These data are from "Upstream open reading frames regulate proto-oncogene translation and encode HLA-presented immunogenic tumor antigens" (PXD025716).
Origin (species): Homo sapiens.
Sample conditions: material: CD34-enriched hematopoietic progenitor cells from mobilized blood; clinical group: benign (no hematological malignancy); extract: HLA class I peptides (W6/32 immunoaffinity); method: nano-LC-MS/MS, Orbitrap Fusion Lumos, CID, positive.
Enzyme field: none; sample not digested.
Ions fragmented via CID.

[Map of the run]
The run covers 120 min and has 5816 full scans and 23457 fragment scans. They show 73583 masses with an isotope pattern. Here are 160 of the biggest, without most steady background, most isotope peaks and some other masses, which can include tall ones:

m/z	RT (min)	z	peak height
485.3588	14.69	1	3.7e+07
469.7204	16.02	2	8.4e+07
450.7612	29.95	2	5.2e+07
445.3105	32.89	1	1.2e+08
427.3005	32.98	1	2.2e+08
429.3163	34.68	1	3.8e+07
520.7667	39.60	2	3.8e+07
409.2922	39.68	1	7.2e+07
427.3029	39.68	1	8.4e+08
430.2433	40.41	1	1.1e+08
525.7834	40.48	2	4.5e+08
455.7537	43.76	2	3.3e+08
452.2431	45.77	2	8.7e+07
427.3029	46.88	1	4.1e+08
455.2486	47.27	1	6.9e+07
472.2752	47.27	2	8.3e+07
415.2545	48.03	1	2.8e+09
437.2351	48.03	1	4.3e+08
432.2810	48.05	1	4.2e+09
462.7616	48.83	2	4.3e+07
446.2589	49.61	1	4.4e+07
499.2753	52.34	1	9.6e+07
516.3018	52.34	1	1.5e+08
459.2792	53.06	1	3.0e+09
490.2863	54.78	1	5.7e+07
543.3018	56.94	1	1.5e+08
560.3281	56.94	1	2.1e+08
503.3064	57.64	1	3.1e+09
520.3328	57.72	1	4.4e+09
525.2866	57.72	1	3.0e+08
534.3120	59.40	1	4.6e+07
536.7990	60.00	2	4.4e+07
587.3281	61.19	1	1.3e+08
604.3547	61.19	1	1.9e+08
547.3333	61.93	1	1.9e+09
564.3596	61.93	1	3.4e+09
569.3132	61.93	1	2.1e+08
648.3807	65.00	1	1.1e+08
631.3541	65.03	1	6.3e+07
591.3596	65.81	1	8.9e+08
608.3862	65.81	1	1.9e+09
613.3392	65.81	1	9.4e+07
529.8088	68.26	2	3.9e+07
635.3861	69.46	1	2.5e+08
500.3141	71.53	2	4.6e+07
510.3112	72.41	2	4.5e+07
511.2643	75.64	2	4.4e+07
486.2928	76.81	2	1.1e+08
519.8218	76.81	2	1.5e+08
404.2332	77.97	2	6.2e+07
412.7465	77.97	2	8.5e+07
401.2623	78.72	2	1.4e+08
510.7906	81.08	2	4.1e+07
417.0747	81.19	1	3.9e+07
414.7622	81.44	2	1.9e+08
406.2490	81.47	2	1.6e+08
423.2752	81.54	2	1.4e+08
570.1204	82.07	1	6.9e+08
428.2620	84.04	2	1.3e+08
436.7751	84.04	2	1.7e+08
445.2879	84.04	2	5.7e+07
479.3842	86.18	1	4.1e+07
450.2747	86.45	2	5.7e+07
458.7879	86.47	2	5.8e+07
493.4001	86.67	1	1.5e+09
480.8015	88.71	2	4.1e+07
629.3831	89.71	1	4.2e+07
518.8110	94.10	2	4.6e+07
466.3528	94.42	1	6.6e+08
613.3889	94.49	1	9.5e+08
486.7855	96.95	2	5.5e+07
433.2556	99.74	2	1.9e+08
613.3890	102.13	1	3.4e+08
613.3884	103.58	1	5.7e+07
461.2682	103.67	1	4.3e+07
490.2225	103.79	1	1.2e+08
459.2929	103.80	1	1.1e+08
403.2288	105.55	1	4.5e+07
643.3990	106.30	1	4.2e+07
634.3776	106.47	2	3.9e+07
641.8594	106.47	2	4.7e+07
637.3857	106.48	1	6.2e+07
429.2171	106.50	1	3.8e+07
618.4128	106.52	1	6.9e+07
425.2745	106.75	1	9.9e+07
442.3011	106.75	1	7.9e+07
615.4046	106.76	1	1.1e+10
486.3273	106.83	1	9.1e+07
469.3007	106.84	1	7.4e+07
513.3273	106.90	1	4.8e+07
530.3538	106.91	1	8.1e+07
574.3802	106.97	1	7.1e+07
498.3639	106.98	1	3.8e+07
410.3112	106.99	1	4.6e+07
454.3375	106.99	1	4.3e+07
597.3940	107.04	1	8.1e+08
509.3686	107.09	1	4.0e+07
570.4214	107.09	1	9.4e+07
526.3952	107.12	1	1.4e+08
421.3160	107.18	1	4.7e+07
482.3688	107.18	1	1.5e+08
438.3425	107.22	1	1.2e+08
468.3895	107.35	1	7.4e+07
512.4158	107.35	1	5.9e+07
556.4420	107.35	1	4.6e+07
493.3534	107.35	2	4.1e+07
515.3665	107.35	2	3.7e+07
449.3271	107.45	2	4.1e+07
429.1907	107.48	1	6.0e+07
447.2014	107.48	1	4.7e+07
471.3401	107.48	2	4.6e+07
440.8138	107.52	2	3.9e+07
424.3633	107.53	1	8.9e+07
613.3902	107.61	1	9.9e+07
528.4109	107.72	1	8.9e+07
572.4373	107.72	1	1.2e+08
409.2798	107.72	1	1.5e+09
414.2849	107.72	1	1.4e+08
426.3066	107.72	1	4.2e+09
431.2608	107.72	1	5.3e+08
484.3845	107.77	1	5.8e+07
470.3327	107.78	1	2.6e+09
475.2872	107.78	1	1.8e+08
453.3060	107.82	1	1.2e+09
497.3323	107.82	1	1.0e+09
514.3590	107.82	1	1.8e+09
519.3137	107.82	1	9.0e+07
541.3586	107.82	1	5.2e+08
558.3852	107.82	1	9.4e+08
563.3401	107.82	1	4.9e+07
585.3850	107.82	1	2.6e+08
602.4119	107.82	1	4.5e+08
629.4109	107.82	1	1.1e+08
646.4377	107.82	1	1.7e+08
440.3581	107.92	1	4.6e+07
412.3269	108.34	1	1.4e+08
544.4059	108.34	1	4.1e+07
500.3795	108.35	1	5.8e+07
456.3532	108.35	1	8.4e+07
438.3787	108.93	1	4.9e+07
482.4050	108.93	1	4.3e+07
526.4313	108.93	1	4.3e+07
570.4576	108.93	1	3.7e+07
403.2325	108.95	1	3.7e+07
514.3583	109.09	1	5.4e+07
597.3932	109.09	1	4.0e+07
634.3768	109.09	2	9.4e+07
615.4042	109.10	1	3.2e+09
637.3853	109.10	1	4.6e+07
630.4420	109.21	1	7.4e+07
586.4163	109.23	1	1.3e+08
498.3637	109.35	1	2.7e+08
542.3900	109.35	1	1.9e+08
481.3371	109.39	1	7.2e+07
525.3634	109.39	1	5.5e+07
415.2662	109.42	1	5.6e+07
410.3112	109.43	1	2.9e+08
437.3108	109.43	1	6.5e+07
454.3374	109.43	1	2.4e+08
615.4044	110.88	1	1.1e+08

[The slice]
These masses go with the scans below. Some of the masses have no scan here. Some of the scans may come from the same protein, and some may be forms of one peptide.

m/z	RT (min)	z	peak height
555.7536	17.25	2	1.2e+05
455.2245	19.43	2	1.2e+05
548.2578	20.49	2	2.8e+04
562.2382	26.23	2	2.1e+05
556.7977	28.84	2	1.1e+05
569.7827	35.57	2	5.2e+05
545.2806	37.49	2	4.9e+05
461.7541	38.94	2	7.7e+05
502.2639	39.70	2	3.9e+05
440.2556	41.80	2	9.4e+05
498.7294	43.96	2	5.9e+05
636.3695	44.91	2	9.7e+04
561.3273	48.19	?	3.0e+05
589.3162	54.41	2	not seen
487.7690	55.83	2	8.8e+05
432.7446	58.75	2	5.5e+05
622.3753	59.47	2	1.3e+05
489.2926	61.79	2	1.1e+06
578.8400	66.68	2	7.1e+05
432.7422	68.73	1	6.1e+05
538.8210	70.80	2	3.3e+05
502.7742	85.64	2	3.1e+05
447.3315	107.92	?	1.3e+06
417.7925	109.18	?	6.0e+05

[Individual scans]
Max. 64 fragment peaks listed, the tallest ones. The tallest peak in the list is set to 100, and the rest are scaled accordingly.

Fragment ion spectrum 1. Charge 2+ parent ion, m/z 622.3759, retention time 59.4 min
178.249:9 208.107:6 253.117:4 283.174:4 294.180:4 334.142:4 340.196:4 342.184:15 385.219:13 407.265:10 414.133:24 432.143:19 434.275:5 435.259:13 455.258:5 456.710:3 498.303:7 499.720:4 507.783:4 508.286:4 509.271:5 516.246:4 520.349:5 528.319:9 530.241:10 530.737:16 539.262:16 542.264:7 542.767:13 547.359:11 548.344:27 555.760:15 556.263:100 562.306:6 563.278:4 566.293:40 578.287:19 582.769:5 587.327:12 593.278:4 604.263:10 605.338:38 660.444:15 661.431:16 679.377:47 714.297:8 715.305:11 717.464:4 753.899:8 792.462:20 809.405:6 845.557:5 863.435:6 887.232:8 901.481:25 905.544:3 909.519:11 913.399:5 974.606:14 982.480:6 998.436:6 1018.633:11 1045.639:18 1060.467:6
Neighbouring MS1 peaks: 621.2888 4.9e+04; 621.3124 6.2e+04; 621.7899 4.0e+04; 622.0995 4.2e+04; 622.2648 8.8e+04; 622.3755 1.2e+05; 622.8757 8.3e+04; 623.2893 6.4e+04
Fragment annotation: b2-H2O (208.107); y2 (253.117); y7 2+ (340.196); b4-H2O (434.275); b4-NH3 (435.259); y5 (509.271); b5-H2O (547.359); b5-NH3 (548.344); y6 (566.293); b6-H2O (660.444); b6-NH3 (661.431); y7 (679.377); b7-H2O (717.464); y8 (792.462); b8-H2O (845.557); y9 (905.544); b10-NH3 (974.606); y10 (1018.633); b11-NH3 (1045.639)
Candidate: QPLLIIGKGAAY (confidence 99%)

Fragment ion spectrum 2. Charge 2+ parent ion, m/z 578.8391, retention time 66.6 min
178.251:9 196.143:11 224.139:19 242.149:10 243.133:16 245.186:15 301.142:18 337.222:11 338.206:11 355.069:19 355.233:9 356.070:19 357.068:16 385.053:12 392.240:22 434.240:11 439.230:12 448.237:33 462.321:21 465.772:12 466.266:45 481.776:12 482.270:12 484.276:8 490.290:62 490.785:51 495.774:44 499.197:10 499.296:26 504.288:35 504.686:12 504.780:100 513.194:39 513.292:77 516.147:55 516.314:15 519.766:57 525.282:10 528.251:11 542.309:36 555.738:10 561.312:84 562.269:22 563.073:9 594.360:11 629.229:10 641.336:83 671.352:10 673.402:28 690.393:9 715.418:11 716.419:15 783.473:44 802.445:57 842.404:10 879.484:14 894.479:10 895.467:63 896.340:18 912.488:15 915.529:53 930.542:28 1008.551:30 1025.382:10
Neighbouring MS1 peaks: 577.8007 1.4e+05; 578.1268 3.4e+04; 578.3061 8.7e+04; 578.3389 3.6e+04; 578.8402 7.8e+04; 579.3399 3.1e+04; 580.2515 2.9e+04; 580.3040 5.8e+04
Fragment annotation: b2-H2O (224.139); b2 (242.149); y2 (245.186); b3-H2O (337.222); b3-NH3 (338.206); b3 (355.233); b7-NH3 2+ (448.237); b4-H2O (466.266); b4 (484.276); b8-H2O 2+ (504.288); b8-NH3 2+ (504.780); b8 2+ (513.292); internal KNWL (542.309); b5-H2O (594.360); y5 (673.402); y6 (802.445); b7-H2O (894.479); b7-NH3 (895.467); b7 (912.488); y7 (915.529); b8-NH3 (1008.551)
Candidate: QLIEKNWLL (confidence 99%)

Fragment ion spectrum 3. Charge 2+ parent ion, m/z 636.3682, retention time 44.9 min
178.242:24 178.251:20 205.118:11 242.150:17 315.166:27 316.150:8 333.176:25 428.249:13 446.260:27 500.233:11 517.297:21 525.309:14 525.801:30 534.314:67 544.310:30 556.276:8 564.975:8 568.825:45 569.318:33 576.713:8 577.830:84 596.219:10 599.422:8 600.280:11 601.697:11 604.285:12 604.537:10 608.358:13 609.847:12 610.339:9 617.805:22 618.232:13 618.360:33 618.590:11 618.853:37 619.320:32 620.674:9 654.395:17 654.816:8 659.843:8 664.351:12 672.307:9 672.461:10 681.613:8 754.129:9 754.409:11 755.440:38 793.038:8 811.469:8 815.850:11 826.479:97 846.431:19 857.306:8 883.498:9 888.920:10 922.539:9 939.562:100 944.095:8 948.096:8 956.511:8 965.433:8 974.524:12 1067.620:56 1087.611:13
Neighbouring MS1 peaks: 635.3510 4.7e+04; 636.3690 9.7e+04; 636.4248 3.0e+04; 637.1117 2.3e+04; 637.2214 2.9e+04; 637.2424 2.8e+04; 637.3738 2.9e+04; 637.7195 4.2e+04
Fragment annotation: y2 (205.118); internal LQ (242.150); y3-H2O (315.166); y3-NH3 (316.150); y3 (333.176); y4-H2O (428.249); y4 (446.260); y5 (517.297); b10-H2O 2+ (525.309); b10-NH3 2+ (525.801); b10 2+ (534.314); y10 2+ (544.310); b11-H2O 2+ (568.825); b11-NH3 2+ (569.318); b11 2+ (577.830); b6 (654.395); b7 (755.440); b8 (826.479); y8 (846.431); b9-NH3 (922.539); b9 (939.562); y9-H2O (956.511); y9 (974.524); b10 (1067.620); y10 (1087.611)
Candidate: ALLKNNTALQSV (confidence 99%)

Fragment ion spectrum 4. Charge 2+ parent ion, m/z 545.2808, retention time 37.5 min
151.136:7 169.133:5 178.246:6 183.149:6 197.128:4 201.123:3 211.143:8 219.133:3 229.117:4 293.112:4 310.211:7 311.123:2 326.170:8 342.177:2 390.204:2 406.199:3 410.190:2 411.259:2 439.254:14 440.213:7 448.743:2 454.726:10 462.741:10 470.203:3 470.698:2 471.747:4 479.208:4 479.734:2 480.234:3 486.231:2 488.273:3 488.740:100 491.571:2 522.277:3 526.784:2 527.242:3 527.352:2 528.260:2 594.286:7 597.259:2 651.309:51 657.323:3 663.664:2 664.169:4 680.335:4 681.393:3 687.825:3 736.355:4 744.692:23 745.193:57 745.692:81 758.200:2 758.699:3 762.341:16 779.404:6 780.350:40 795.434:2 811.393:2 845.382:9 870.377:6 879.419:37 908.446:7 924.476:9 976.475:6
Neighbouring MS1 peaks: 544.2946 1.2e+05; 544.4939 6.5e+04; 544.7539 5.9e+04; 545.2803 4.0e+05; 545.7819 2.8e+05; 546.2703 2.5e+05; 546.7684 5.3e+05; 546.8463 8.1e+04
Fragment annotation: internal PV-CO (169.133); a2 (183.149); internal PV (197.128); internal VE-CO (201.123); b2 (211.143); internal VE (229.117); b3 (310.211); internal PVE (326.170); a4 (411.259); b4 (439.254); y9 2+ (440.213); b10 2+ (462.741); y10-H2O 2+ (479.734); y10 2+ (488.740); y6 (594.286); y7 (651.309); b7 (681.393); y8-H2O (762.341); y8 (780.350); b9 (795.434); y9 (879.419); b10 (924.476); y10 (976.475)
Candidate: LPVEGGKGGEF (confidence 99%)

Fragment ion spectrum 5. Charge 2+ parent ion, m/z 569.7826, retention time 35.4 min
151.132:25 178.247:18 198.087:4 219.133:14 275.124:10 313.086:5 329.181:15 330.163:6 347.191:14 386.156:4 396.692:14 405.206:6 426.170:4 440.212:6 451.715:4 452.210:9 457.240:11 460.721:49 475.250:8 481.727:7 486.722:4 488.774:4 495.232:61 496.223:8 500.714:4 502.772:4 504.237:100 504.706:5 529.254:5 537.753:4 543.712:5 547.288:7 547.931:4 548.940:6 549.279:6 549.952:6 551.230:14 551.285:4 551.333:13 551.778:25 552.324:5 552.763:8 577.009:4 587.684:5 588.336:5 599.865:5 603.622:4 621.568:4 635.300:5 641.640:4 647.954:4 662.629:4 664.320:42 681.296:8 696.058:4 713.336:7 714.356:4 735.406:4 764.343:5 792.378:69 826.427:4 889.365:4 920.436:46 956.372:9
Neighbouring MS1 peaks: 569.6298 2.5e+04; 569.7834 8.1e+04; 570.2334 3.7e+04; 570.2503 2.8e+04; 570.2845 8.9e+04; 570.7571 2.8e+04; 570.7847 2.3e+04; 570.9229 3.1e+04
Fragment annotation: y2 (219.133); b2 (275.124); y3-H2O (329.181); y3-NH3 (330.163); y3 (347.191); b3-H2O (386.156); b6 2+ (396.692); b7-H2O 2+ (451.715); b7-NH3 2+ (452.210); y4-H2O (457.240); b7 2+ (460.721); y4 (475.250); b8-H2O 2+ (495.232); b8 2+ (504.237); b4 (551.230); y5 (588.336); b5 (664.320); y6 (735.406); b6 (792.378); b7 (920.436)
Candidate: HHEFLQQSL (confidence 90%)

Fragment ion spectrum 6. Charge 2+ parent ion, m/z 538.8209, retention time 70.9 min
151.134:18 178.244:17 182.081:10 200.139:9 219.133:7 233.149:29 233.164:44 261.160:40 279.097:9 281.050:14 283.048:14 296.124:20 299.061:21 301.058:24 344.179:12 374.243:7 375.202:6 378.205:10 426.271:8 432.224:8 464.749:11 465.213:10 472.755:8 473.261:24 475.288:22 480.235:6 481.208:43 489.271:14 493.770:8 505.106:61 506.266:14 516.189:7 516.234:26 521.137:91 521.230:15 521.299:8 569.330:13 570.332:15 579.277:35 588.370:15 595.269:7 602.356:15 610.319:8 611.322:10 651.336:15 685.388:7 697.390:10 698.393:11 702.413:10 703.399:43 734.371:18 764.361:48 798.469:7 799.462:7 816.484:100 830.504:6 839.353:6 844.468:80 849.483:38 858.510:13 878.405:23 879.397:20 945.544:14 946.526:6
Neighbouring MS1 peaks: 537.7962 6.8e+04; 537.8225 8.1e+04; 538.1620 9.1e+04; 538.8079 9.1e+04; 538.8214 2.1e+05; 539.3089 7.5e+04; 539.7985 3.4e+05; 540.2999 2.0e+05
Fragment annotation: y2 (219.133); a2 (233.164); b2 (261.160); b3 (374.243); y4 (475.288); b4 (489.271); y5 (588.370); b5 (602.356); y6-H2O (685.388); y6 (703.399); y7-H2O (798.469); y7-NH3 (799.462); y7 (816.484); b7 (858.510); b8 (945.544)
Candidate: FLLDLKQSL (confidence 99%)
Probable second peptide in the scan: VLQDIQVM[+15.9949]L [z=2] - y3 (378.205); y4 (506.266); b5 (569.330); b6 (697.390); y6 (734.371)

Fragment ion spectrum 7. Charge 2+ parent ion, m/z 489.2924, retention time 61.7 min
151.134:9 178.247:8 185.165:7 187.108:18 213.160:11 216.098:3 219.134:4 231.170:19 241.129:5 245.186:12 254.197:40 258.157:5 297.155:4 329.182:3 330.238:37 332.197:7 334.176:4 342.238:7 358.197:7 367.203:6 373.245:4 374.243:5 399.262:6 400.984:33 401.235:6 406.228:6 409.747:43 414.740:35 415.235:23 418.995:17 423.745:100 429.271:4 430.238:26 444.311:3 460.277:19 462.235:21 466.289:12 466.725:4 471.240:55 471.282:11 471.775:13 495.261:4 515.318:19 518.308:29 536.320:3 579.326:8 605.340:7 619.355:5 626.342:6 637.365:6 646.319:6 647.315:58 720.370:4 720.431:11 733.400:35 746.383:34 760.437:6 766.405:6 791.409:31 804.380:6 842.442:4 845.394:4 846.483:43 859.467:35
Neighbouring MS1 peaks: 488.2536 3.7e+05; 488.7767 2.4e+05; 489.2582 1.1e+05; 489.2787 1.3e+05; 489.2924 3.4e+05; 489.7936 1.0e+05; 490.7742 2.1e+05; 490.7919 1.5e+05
Fragment annotation: b2-NH3 (241.129); y2 (245.186); b2 (258.157); internal LSQ (329.182); b6-H2O 2+ (358.197); b6 2+ (367.203); y3 (373.245); b7-H2O 2+ (414.740); b7-NH3 2+ (415.235); b7 2+ (423.745); y4 (460.277); b4 (518.308); b5 (605.340); y6 (720.431); b6 (733.400); b7 (846.483)
Candidate: TRFLSQLL (confidence 99%)
Probable second peptide in the scan: GLYQGQVLV [z=2] - y2 (231.170); y3 (330.238); b3 (334.176); b4 (462.235); y5 (515.318); b6 (647.315); b7 (746.383); b8 (859.467)

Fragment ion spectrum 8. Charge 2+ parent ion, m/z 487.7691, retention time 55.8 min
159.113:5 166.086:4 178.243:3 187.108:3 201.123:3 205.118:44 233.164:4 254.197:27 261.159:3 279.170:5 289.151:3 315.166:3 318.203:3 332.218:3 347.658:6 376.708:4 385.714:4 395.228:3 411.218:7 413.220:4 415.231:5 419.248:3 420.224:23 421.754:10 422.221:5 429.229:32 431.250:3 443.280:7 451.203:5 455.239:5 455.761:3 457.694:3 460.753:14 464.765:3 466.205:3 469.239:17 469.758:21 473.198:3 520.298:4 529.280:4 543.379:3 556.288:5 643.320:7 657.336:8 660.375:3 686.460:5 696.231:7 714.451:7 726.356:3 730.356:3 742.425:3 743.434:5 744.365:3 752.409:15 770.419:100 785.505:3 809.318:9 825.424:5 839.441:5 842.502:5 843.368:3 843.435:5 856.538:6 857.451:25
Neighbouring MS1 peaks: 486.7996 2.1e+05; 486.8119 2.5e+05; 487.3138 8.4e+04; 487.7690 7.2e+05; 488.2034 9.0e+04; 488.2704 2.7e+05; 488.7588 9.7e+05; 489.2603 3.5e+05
Fragment annotation: y2-H2O (187.108); internal IS (201.123); y2 (205.118); internal LF-CO (233.164); internal LF (261.159); y3 (318.203); b7-H2O 2+ (376.708); b7 2+ (385.714); y4 (419.248); b8-H2O 2+ (420.224); b8 2+ (429.229); b4 (455.239); y5 (520.298); b5 (556.288); b6 (657.336); a7 (742.425); b7-H2O (752.409); b7 (770.419); b8-H2O (839.441); b8 (857.451)
Candidate: GHLFTTISV (confidence 99%)

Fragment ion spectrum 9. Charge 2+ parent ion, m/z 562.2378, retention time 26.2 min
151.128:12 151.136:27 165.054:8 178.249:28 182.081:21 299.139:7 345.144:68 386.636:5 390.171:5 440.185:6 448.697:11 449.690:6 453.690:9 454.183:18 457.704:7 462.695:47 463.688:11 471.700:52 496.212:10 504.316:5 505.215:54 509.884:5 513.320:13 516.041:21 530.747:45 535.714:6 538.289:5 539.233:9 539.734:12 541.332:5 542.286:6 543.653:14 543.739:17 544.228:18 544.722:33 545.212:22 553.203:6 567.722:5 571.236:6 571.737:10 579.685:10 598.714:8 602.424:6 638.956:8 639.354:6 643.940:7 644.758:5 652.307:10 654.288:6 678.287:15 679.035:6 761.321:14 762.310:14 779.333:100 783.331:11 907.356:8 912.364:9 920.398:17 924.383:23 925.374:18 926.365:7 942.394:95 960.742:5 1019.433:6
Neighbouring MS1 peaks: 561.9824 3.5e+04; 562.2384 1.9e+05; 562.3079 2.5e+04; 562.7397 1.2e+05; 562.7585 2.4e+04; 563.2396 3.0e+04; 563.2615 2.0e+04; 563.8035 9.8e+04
Fragment annotation: y1 (182.081); y2 (345.144); b7 2+ (390.171); b8-H2O 2+ (462.695); b8 2+ (471.700); y8-H2O 2+ (496.212); y8 2+ (505.215); y5 (654.288); b6 (678.287); b7-H2O (761.321); b7-NH3 (762.310); b7 (779.333); y6 (783.331); y7 (912.364); b8-H2O (924.383); b8-NH3 (925.374); b8 (942.394)
Candidate: NPEEHATYY (confidence 99%)

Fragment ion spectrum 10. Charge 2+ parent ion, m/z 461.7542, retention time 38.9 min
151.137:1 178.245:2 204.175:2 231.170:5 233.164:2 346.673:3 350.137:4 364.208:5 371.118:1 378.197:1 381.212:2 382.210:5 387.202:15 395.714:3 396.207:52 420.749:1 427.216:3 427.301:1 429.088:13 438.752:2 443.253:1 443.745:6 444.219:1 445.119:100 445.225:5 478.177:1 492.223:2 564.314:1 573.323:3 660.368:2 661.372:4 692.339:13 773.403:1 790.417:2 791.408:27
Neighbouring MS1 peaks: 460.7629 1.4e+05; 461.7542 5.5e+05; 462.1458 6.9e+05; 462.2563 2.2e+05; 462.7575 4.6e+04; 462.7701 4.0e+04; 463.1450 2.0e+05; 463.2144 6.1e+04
Fragment annotation: y2 (231.170); b6 2+ (346.673); b7-H2O 2+ (387.202); b7 2+ (396.207); b4 (492.223); b6 (692.339); b7-H2O (773.403); b7 (791.408)
Candidate: TRSM[+15.9949]SLVL (confidence 90%)

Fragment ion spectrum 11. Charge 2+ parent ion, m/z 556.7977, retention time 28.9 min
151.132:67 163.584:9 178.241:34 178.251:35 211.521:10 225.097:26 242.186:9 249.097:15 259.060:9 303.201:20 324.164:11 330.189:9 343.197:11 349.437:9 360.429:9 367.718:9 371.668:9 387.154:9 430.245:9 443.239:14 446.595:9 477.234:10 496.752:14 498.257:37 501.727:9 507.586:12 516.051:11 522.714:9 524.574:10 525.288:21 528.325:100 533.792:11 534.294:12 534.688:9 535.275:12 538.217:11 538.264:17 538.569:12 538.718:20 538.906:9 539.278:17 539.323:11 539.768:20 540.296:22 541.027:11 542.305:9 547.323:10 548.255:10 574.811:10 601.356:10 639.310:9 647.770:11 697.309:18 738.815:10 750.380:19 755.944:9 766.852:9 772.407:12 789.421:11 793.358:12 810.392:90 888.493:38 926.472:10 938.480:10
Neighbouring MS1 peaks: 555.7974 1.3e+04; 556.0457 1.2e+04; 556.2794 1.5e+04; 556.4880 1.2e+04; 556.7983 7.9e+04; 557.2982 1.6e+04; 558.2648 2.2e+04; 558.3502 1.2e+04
Fragment annotation: b2 (225.097); y3 (303.201); b3 (324.164); internal MIKG (430.245); b9 2+ (498.257); y5 (547.323); b5-H2O (548.255); b6 (697.309); y7-NH3 (772.407); y7 (789.421); b7-NH3 (793.358); b7 (810.392); y8 (888.493); b8 (938.480)
Candidate: SHVQNMIKGV (confidence 99%)

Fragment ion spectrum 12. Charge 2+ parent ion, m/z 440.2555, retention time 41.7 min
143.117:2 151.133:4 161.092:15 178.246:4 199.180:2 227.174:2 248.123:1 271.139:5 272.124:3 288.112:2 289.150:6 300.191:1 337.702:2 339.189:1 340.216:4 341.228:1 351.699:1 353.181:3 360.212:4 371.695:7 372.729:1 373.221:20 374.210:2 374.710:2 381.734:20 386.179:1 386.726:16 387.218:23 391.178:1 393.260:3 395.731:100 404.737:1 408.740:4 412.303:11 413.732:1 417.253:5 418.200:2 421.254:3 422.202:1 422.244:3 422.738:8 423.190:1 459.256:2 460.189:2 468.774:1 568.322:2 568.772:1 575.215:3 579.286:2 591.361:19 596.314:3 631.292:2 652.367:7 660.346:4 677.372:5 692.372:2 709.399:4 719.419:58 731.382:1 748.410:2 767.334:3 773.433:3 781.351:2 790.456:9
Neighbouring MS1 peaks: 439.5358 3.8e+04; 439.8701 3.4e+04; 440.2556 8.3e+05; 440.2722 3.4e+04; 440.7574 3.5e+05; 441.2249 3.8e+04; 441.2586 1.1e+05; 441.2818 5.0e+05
Fragment annotation: a2 (143.117); y2 (161.092); internal LL-CO (199.180); internal LL (227.174); y3-H2O (271.139); y3-NH3 (272.124); y3 (289.150); b7-NH3 2+ (351.699); b7 2+ (360.212); b8-H2O 2+ (386.726); b8-NH3 2+ (387.218); a4 (393.260); b8 2+ (395.731); b4 (421.254); y5 (459.256); y6-NH3 (579.286); b6 (591.361); y6 (596.314); y7-NH3 (692.372); y7 (709.399); b7 (719.419); b8-NH3 (773.433); b8 (790.456)
Candidate: GLLHGLQAA (confidence 99%)

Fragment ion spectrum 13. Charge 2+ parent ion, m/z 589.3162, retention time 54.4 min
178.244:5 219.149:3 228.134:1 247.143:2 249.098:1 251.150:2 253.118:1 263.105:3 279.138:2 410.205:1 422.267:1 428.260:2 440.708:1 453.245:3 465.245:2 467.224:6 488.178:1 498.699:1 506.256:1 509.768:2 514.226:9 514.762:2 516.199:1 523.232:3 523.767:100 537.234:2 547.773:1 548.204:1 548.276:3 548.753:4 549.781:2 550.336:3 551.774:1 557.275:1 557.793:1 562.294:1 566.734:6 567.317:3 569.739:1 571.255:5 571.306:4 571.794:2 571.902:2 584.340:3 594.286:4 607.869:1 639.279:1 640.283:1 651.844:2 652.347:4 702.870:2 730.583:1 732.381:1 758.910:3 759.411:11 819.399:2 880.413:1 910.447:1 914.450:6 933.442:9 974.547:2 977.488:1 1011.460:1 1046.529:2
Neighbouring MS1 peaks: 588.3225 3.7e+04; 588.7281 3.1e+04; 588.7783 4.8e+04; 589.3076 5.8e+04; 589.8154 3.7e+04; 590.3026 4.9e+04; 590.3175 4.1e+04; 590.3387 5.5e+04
Fragment annotation: internal NL (228.134); b2 (251.150); b7 2+ (410.205); internal PQNL (453.245); b4 (465.245); b8 2+ (467.224); b9-H2O 2+ (514.762); b9 2+ (523.767); y5-NH3 (567.317); y5 (584.340); b5 (594.286); b7 (819.399); y8-NH3 (910.447); b8 (933.442); b9 (1046.529)
Candidate: HLVDEPQNLI (confidence 99%)

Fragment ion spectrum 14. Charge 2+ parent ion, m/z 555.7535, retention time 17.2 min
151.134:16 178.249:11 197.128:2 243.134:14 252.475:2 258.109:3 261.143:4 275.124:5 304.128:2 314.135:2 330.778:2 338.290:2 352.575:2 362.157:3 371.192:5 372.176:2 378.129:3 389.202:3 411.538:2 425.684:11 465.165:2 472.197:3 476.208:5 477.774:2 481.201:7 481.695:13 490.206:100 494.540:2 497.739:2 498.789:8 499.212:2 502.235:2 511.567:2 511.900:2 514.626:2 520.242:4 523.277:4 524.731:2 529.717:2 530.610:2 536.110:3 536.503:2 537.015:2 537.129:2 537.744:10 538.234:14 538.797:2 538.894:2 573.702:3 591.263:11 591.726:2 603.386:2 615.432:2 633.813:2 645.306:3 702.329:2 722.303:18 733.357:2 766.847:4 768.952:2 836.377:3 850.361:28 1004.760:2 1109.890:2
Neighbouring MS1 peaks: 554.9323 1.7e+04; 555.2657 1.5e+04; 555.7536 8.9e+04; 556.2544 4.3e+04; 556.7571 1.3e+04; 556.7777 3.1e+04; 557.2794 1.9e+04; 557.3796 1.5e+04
Fragment annotation: y2-H2O (243.134); internal QE (258.109); y2 (261.143); b2 (275.124); b3 (362.157); y3-H2O (371.192); y3-NH3 (372.176); y3 (389.202); b7 2+ (425.684); b8-H2O 2+ (481.201); b8-NH3 2+ (481.695); b8 2+ (490.206); y4-H2O (502.235); y4 (520.242); b5 (591.263); b6 (722.303); y7 (836.377); b7 (850.361)
Candidate: HHSTQMQEL (confidence 99%)

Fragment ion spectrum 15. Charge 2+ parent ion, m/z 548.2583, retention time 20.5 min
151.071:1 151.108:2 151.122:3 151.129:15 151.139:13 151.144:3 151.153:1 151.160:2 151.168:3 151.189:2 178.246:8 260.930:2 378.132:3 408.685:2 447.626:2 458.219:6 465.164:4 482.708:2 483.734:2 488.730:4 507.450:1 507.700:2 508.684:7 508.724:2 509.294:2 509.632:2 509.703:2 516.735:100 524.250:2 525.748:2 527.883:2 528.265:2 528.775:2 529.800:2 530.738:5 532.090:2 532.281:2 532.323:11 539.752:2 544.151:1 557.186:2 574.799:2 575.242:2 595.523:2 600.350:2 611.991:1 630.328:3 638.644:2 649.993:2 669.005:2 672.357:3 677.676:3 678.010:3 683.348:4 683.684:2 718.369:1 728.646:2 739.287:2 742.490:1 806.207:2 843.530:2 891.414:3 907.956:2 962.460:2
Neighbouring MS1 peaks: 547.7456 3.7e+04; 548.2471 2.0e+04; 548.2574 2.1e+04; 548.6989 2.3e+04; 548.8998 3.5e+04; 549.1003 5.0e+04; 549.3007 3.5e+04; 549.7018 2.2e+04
Fragment annotation: no assignments
Candidate: none found

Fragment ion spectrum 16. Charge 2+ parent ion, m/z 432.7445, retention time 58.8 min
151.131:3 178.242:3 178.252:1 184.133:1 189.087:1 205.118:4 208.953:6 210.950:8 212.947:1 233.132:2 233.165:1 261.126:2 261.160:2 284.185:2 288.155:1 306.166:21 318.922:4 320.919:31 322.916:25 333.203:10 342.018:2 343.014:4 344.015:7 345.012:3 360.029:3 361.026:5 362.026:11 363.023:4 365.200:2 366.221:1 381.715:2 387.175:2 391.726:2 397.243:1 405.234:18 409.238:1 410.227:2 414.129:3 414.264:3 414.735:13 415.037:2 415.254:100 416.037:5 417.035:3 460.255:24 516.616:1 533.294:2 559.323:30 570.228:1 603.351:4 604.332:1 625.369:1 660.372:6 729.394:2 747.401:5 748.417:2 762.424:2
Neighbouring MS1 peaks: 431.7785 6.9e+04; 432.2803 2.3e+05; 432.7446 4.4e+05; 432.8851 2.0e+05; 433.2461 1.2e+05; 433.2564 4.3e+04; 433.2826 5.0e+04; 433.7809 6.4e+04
Fragment annotation: y2 (205.118); a2 (233.165); b2 (261.160); y3-H2O (288.155); y3 (306.166); y4 (405.234); b5 (460.255); y6 (533.294); b6 (559.323); y7 (604.332); b7 (660.372); b8-H2O (729.394); b8 (747.401)
Candidate: FLAGAVTSV (confidence 99%)

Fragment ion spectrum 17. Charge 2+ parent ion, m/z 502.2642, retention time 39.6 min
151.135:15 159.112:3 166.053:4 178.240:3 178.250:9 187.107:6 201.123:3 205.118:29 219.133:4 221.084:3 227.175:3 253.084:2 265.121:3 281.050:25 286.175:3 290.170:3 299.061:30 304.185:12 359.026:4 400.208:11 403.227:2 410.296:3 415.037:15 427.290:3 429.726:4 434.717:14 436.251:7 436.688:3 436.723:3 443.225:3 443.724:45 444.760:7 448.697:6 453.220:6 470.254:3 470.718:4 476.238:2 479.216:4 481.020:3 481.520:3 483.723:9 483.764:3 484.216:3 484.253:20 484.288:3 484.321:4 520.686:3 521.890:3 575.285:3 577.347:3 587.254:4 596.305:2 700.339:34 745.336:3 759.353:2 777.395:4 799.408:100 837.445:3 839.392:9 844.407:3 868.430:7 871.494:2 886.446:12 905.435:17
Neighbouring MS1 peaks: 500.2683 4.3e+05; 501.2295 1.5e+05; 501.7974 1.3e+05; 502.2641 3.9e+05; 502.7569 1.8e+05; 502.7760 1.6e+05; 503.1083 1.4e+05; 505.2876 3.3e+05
Fragment annotation: y2-H2O (187.107); y2 (205.118); y3-H2O (286.175); y3 (304.185); b7 2+ (400.208); b8-H2O 2+ (434.717); y8-NH3 2+ (443.225); b8 2+ (443.724); b5 (587.254); b6 (700.339); b7 (799.408); b8-H2O (868.430); b8 (886.446)
Candidate: THGQYIVSV (confidence 60%); alternatively HQASYLVSV (confidence 25%)

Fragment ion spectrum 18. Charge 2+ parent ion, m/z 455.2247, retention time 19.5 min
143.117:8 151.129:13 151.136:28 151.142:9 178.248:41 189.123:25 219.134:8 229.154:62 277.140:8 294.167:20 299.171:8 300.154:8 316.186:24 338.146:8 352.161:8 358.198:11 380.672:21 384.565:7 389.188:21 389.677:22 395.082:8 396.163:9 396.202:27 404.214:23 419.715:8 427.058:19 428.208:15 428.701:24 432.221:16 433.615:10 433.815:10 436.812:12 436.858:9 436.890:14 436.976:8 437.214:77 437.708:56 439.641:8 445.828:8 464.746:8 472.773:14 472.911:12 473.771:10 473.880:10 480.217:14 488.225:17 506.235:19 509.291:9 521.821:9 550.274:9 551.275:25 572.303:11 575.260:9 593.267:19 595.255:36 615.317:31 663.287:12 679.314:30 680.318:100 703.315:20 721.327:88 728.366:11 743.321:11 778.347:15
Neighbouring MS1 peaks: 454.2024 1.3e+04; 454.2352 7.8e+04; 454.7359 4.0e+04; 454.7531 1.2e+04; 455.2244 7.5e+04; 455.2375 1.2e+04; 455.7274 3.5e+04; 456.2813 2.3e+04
Fragment annotation: y2 (189.123); y3-H2O (299.171); y3-NH3 (300.154); b3 (338.146); b7-H2O 2+ (352.161); b8-H2O 2+ (380.672); b8 2+ (389.677); y4 (404.214); b5-H2O (488.225); b5 (506.235); y6 (572.303); b6-H2O (575.260); b6 (593.267); b7-H2O (703.315); b7 (721.327); b8 (778.347)
Candidate: EHAPASQGL (confidence 99%)

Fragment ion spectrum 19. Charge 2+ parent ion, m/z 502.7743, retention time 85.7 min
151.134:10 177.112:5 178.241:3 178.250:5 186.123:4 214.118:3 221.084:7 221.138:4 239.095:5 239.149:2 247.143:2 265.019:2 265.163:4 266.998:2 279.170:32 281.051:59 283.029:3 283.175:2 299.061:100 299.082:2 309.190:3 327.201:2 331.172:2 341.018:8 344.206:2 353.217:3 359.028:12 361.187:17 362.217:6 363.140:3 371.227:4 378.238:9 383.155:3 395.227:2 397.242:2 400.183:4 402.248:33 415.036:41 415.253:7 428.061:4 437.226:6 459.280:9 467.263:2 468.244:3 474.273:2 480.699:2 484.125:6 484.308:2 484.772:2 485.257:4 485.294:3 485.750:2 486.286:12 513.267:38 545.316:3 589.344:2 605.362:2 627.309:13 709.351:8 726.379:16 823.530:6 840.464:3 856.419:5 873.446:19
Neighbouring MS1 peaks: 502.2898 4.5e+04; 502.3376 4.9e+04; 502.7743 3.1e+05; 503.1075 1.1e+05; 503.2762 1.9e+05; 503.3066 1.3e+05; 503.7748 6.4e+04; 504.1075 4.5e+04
Fragment annotation: y2 (279.170); internal INV (327.201); internal NVF (361.187); y3 (378.238); b4-NH3 (383.155); b4 (400.183); y4-H2O (474.273); b5 (513.267); y5 (605.362); b6 (627.309); b7-NH3 (709.351); b7 (726.379); b8-NH3 (856.419); b8 (873.446)
Candidate: GLDNINVFL (confidence 99%)

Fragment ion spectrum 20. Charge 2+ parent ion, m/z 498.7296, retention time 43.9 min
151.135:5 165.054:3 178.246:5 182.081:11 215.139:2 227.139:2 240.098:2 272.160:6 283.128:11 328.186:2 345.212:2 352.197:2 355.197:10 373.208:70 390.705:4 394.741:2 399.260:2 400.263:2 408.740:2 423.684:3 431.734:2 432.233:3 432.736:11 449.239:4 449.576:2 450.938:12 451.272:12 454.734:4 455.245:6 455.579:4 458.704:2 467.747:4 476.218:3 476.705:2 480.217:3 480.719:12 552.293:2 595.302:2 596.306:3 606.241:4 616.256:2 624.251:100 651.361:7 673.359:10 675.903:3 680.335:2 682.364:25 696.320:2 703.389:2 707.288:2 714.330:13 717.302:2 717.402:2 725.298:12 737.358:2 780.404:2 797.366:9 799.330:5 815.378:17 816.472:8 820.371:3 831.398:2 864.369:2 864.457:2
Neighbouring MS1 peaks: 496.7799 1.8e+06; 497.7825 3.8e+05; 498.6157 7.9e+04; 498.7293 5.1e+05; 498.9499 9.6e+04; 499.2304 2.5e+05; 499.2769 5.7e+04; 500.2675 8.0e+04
Fragment annotation: y1 (182.081); internal LT (215.139); b3 (272.160); y2 (283.128); a4 (345.212); b4-H2O (355.197); b4 (373.208); y5-H2O (606.241); y5 (624.251); b7-H2O (696.320); y6-H2O (707.288); b7 (714.330); y6 (725.298); b8-H2O (797.366); b8 (815.378); y7-H2O (820.371)
Candidate: SALTPDETY (confidence 99%)

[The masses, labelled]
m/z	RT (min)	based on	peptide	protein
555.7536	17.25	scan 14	HHSTQMQEL	KIF15
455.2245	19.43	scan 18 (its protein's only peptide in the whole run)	EHAPASQGL	LAIR1 (rests on one peptide)
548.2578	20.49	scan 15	unlabelled	-
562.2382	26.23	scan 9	NPEEHATYY	DOP1A
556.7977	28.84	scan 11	SHVQNMIKGV	RPL9
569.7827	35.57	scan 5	HHEFLQQSL	MED23
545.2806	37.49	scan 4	LPVEGGKGGEF	MDN1
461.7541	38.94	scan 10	TRSM[+15.9949]SLVL	GPN1
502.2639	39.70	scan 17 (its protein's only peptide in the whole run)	THGQYIVSV (uncertain)	CSF2RB, if the peptide is right (rests on one peptide)
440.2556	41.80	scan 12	GLLHGLQAA	ARHGEF2
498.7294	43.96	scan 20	SALTPDETY	ALB of Bos taurus, a contaminant
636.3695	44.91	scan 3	ALLKNNTALQSV	ARHGEF2
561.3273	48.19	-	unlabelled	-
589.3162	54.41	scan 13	HLVDEPQNLI	ALB of Bos taurus, a contaminant
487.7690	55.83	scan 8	GHLFTTISV	ARHGEF2
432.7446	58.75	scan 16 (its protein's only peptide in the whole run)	FLAGAVTSV	YDJC (rests on one peptide)
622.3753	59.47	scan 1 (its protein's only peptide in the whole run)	QPLLIIGKGAAY	HACL1 (rests on one peptide)
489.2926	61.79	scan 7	TRFLSQLL	ARHGEF2
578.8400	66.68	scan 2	QLIEKNWLL	KIF15
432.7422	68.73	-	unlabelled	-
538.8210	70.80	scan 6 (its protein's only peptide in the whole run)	FLLDLKQSL	BLTP3B (rests on one peptide)
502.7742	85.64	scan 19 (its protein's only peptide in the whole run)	GLDNINVFL	LMO7 (rests on one peptide)
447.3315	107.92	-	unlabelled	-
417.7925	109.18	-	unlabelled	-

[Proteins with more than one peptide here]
- Scans 2 and 14: 2 peptides of Kinesin-like protein KIF15 (KIF15, Q9NS87). These scans cover residues 752-760 and 1210-1218 of its 1388 residues.
- Scans 3, 7, 8 and 12: 4 peptides of Rho guanine nucleotide exchange factor 2 (ARHGEF2, Q92974). These scans cover residues 39-47, 97-108, 291-298 and 747-755 of its 986 residues.
- Scans 13 and 20: 2 peptides of Albumin (ALB, P02769, Bos taurus), a common contaminant. These scans cover residues 402-411 and 512-520 of its 607 residues.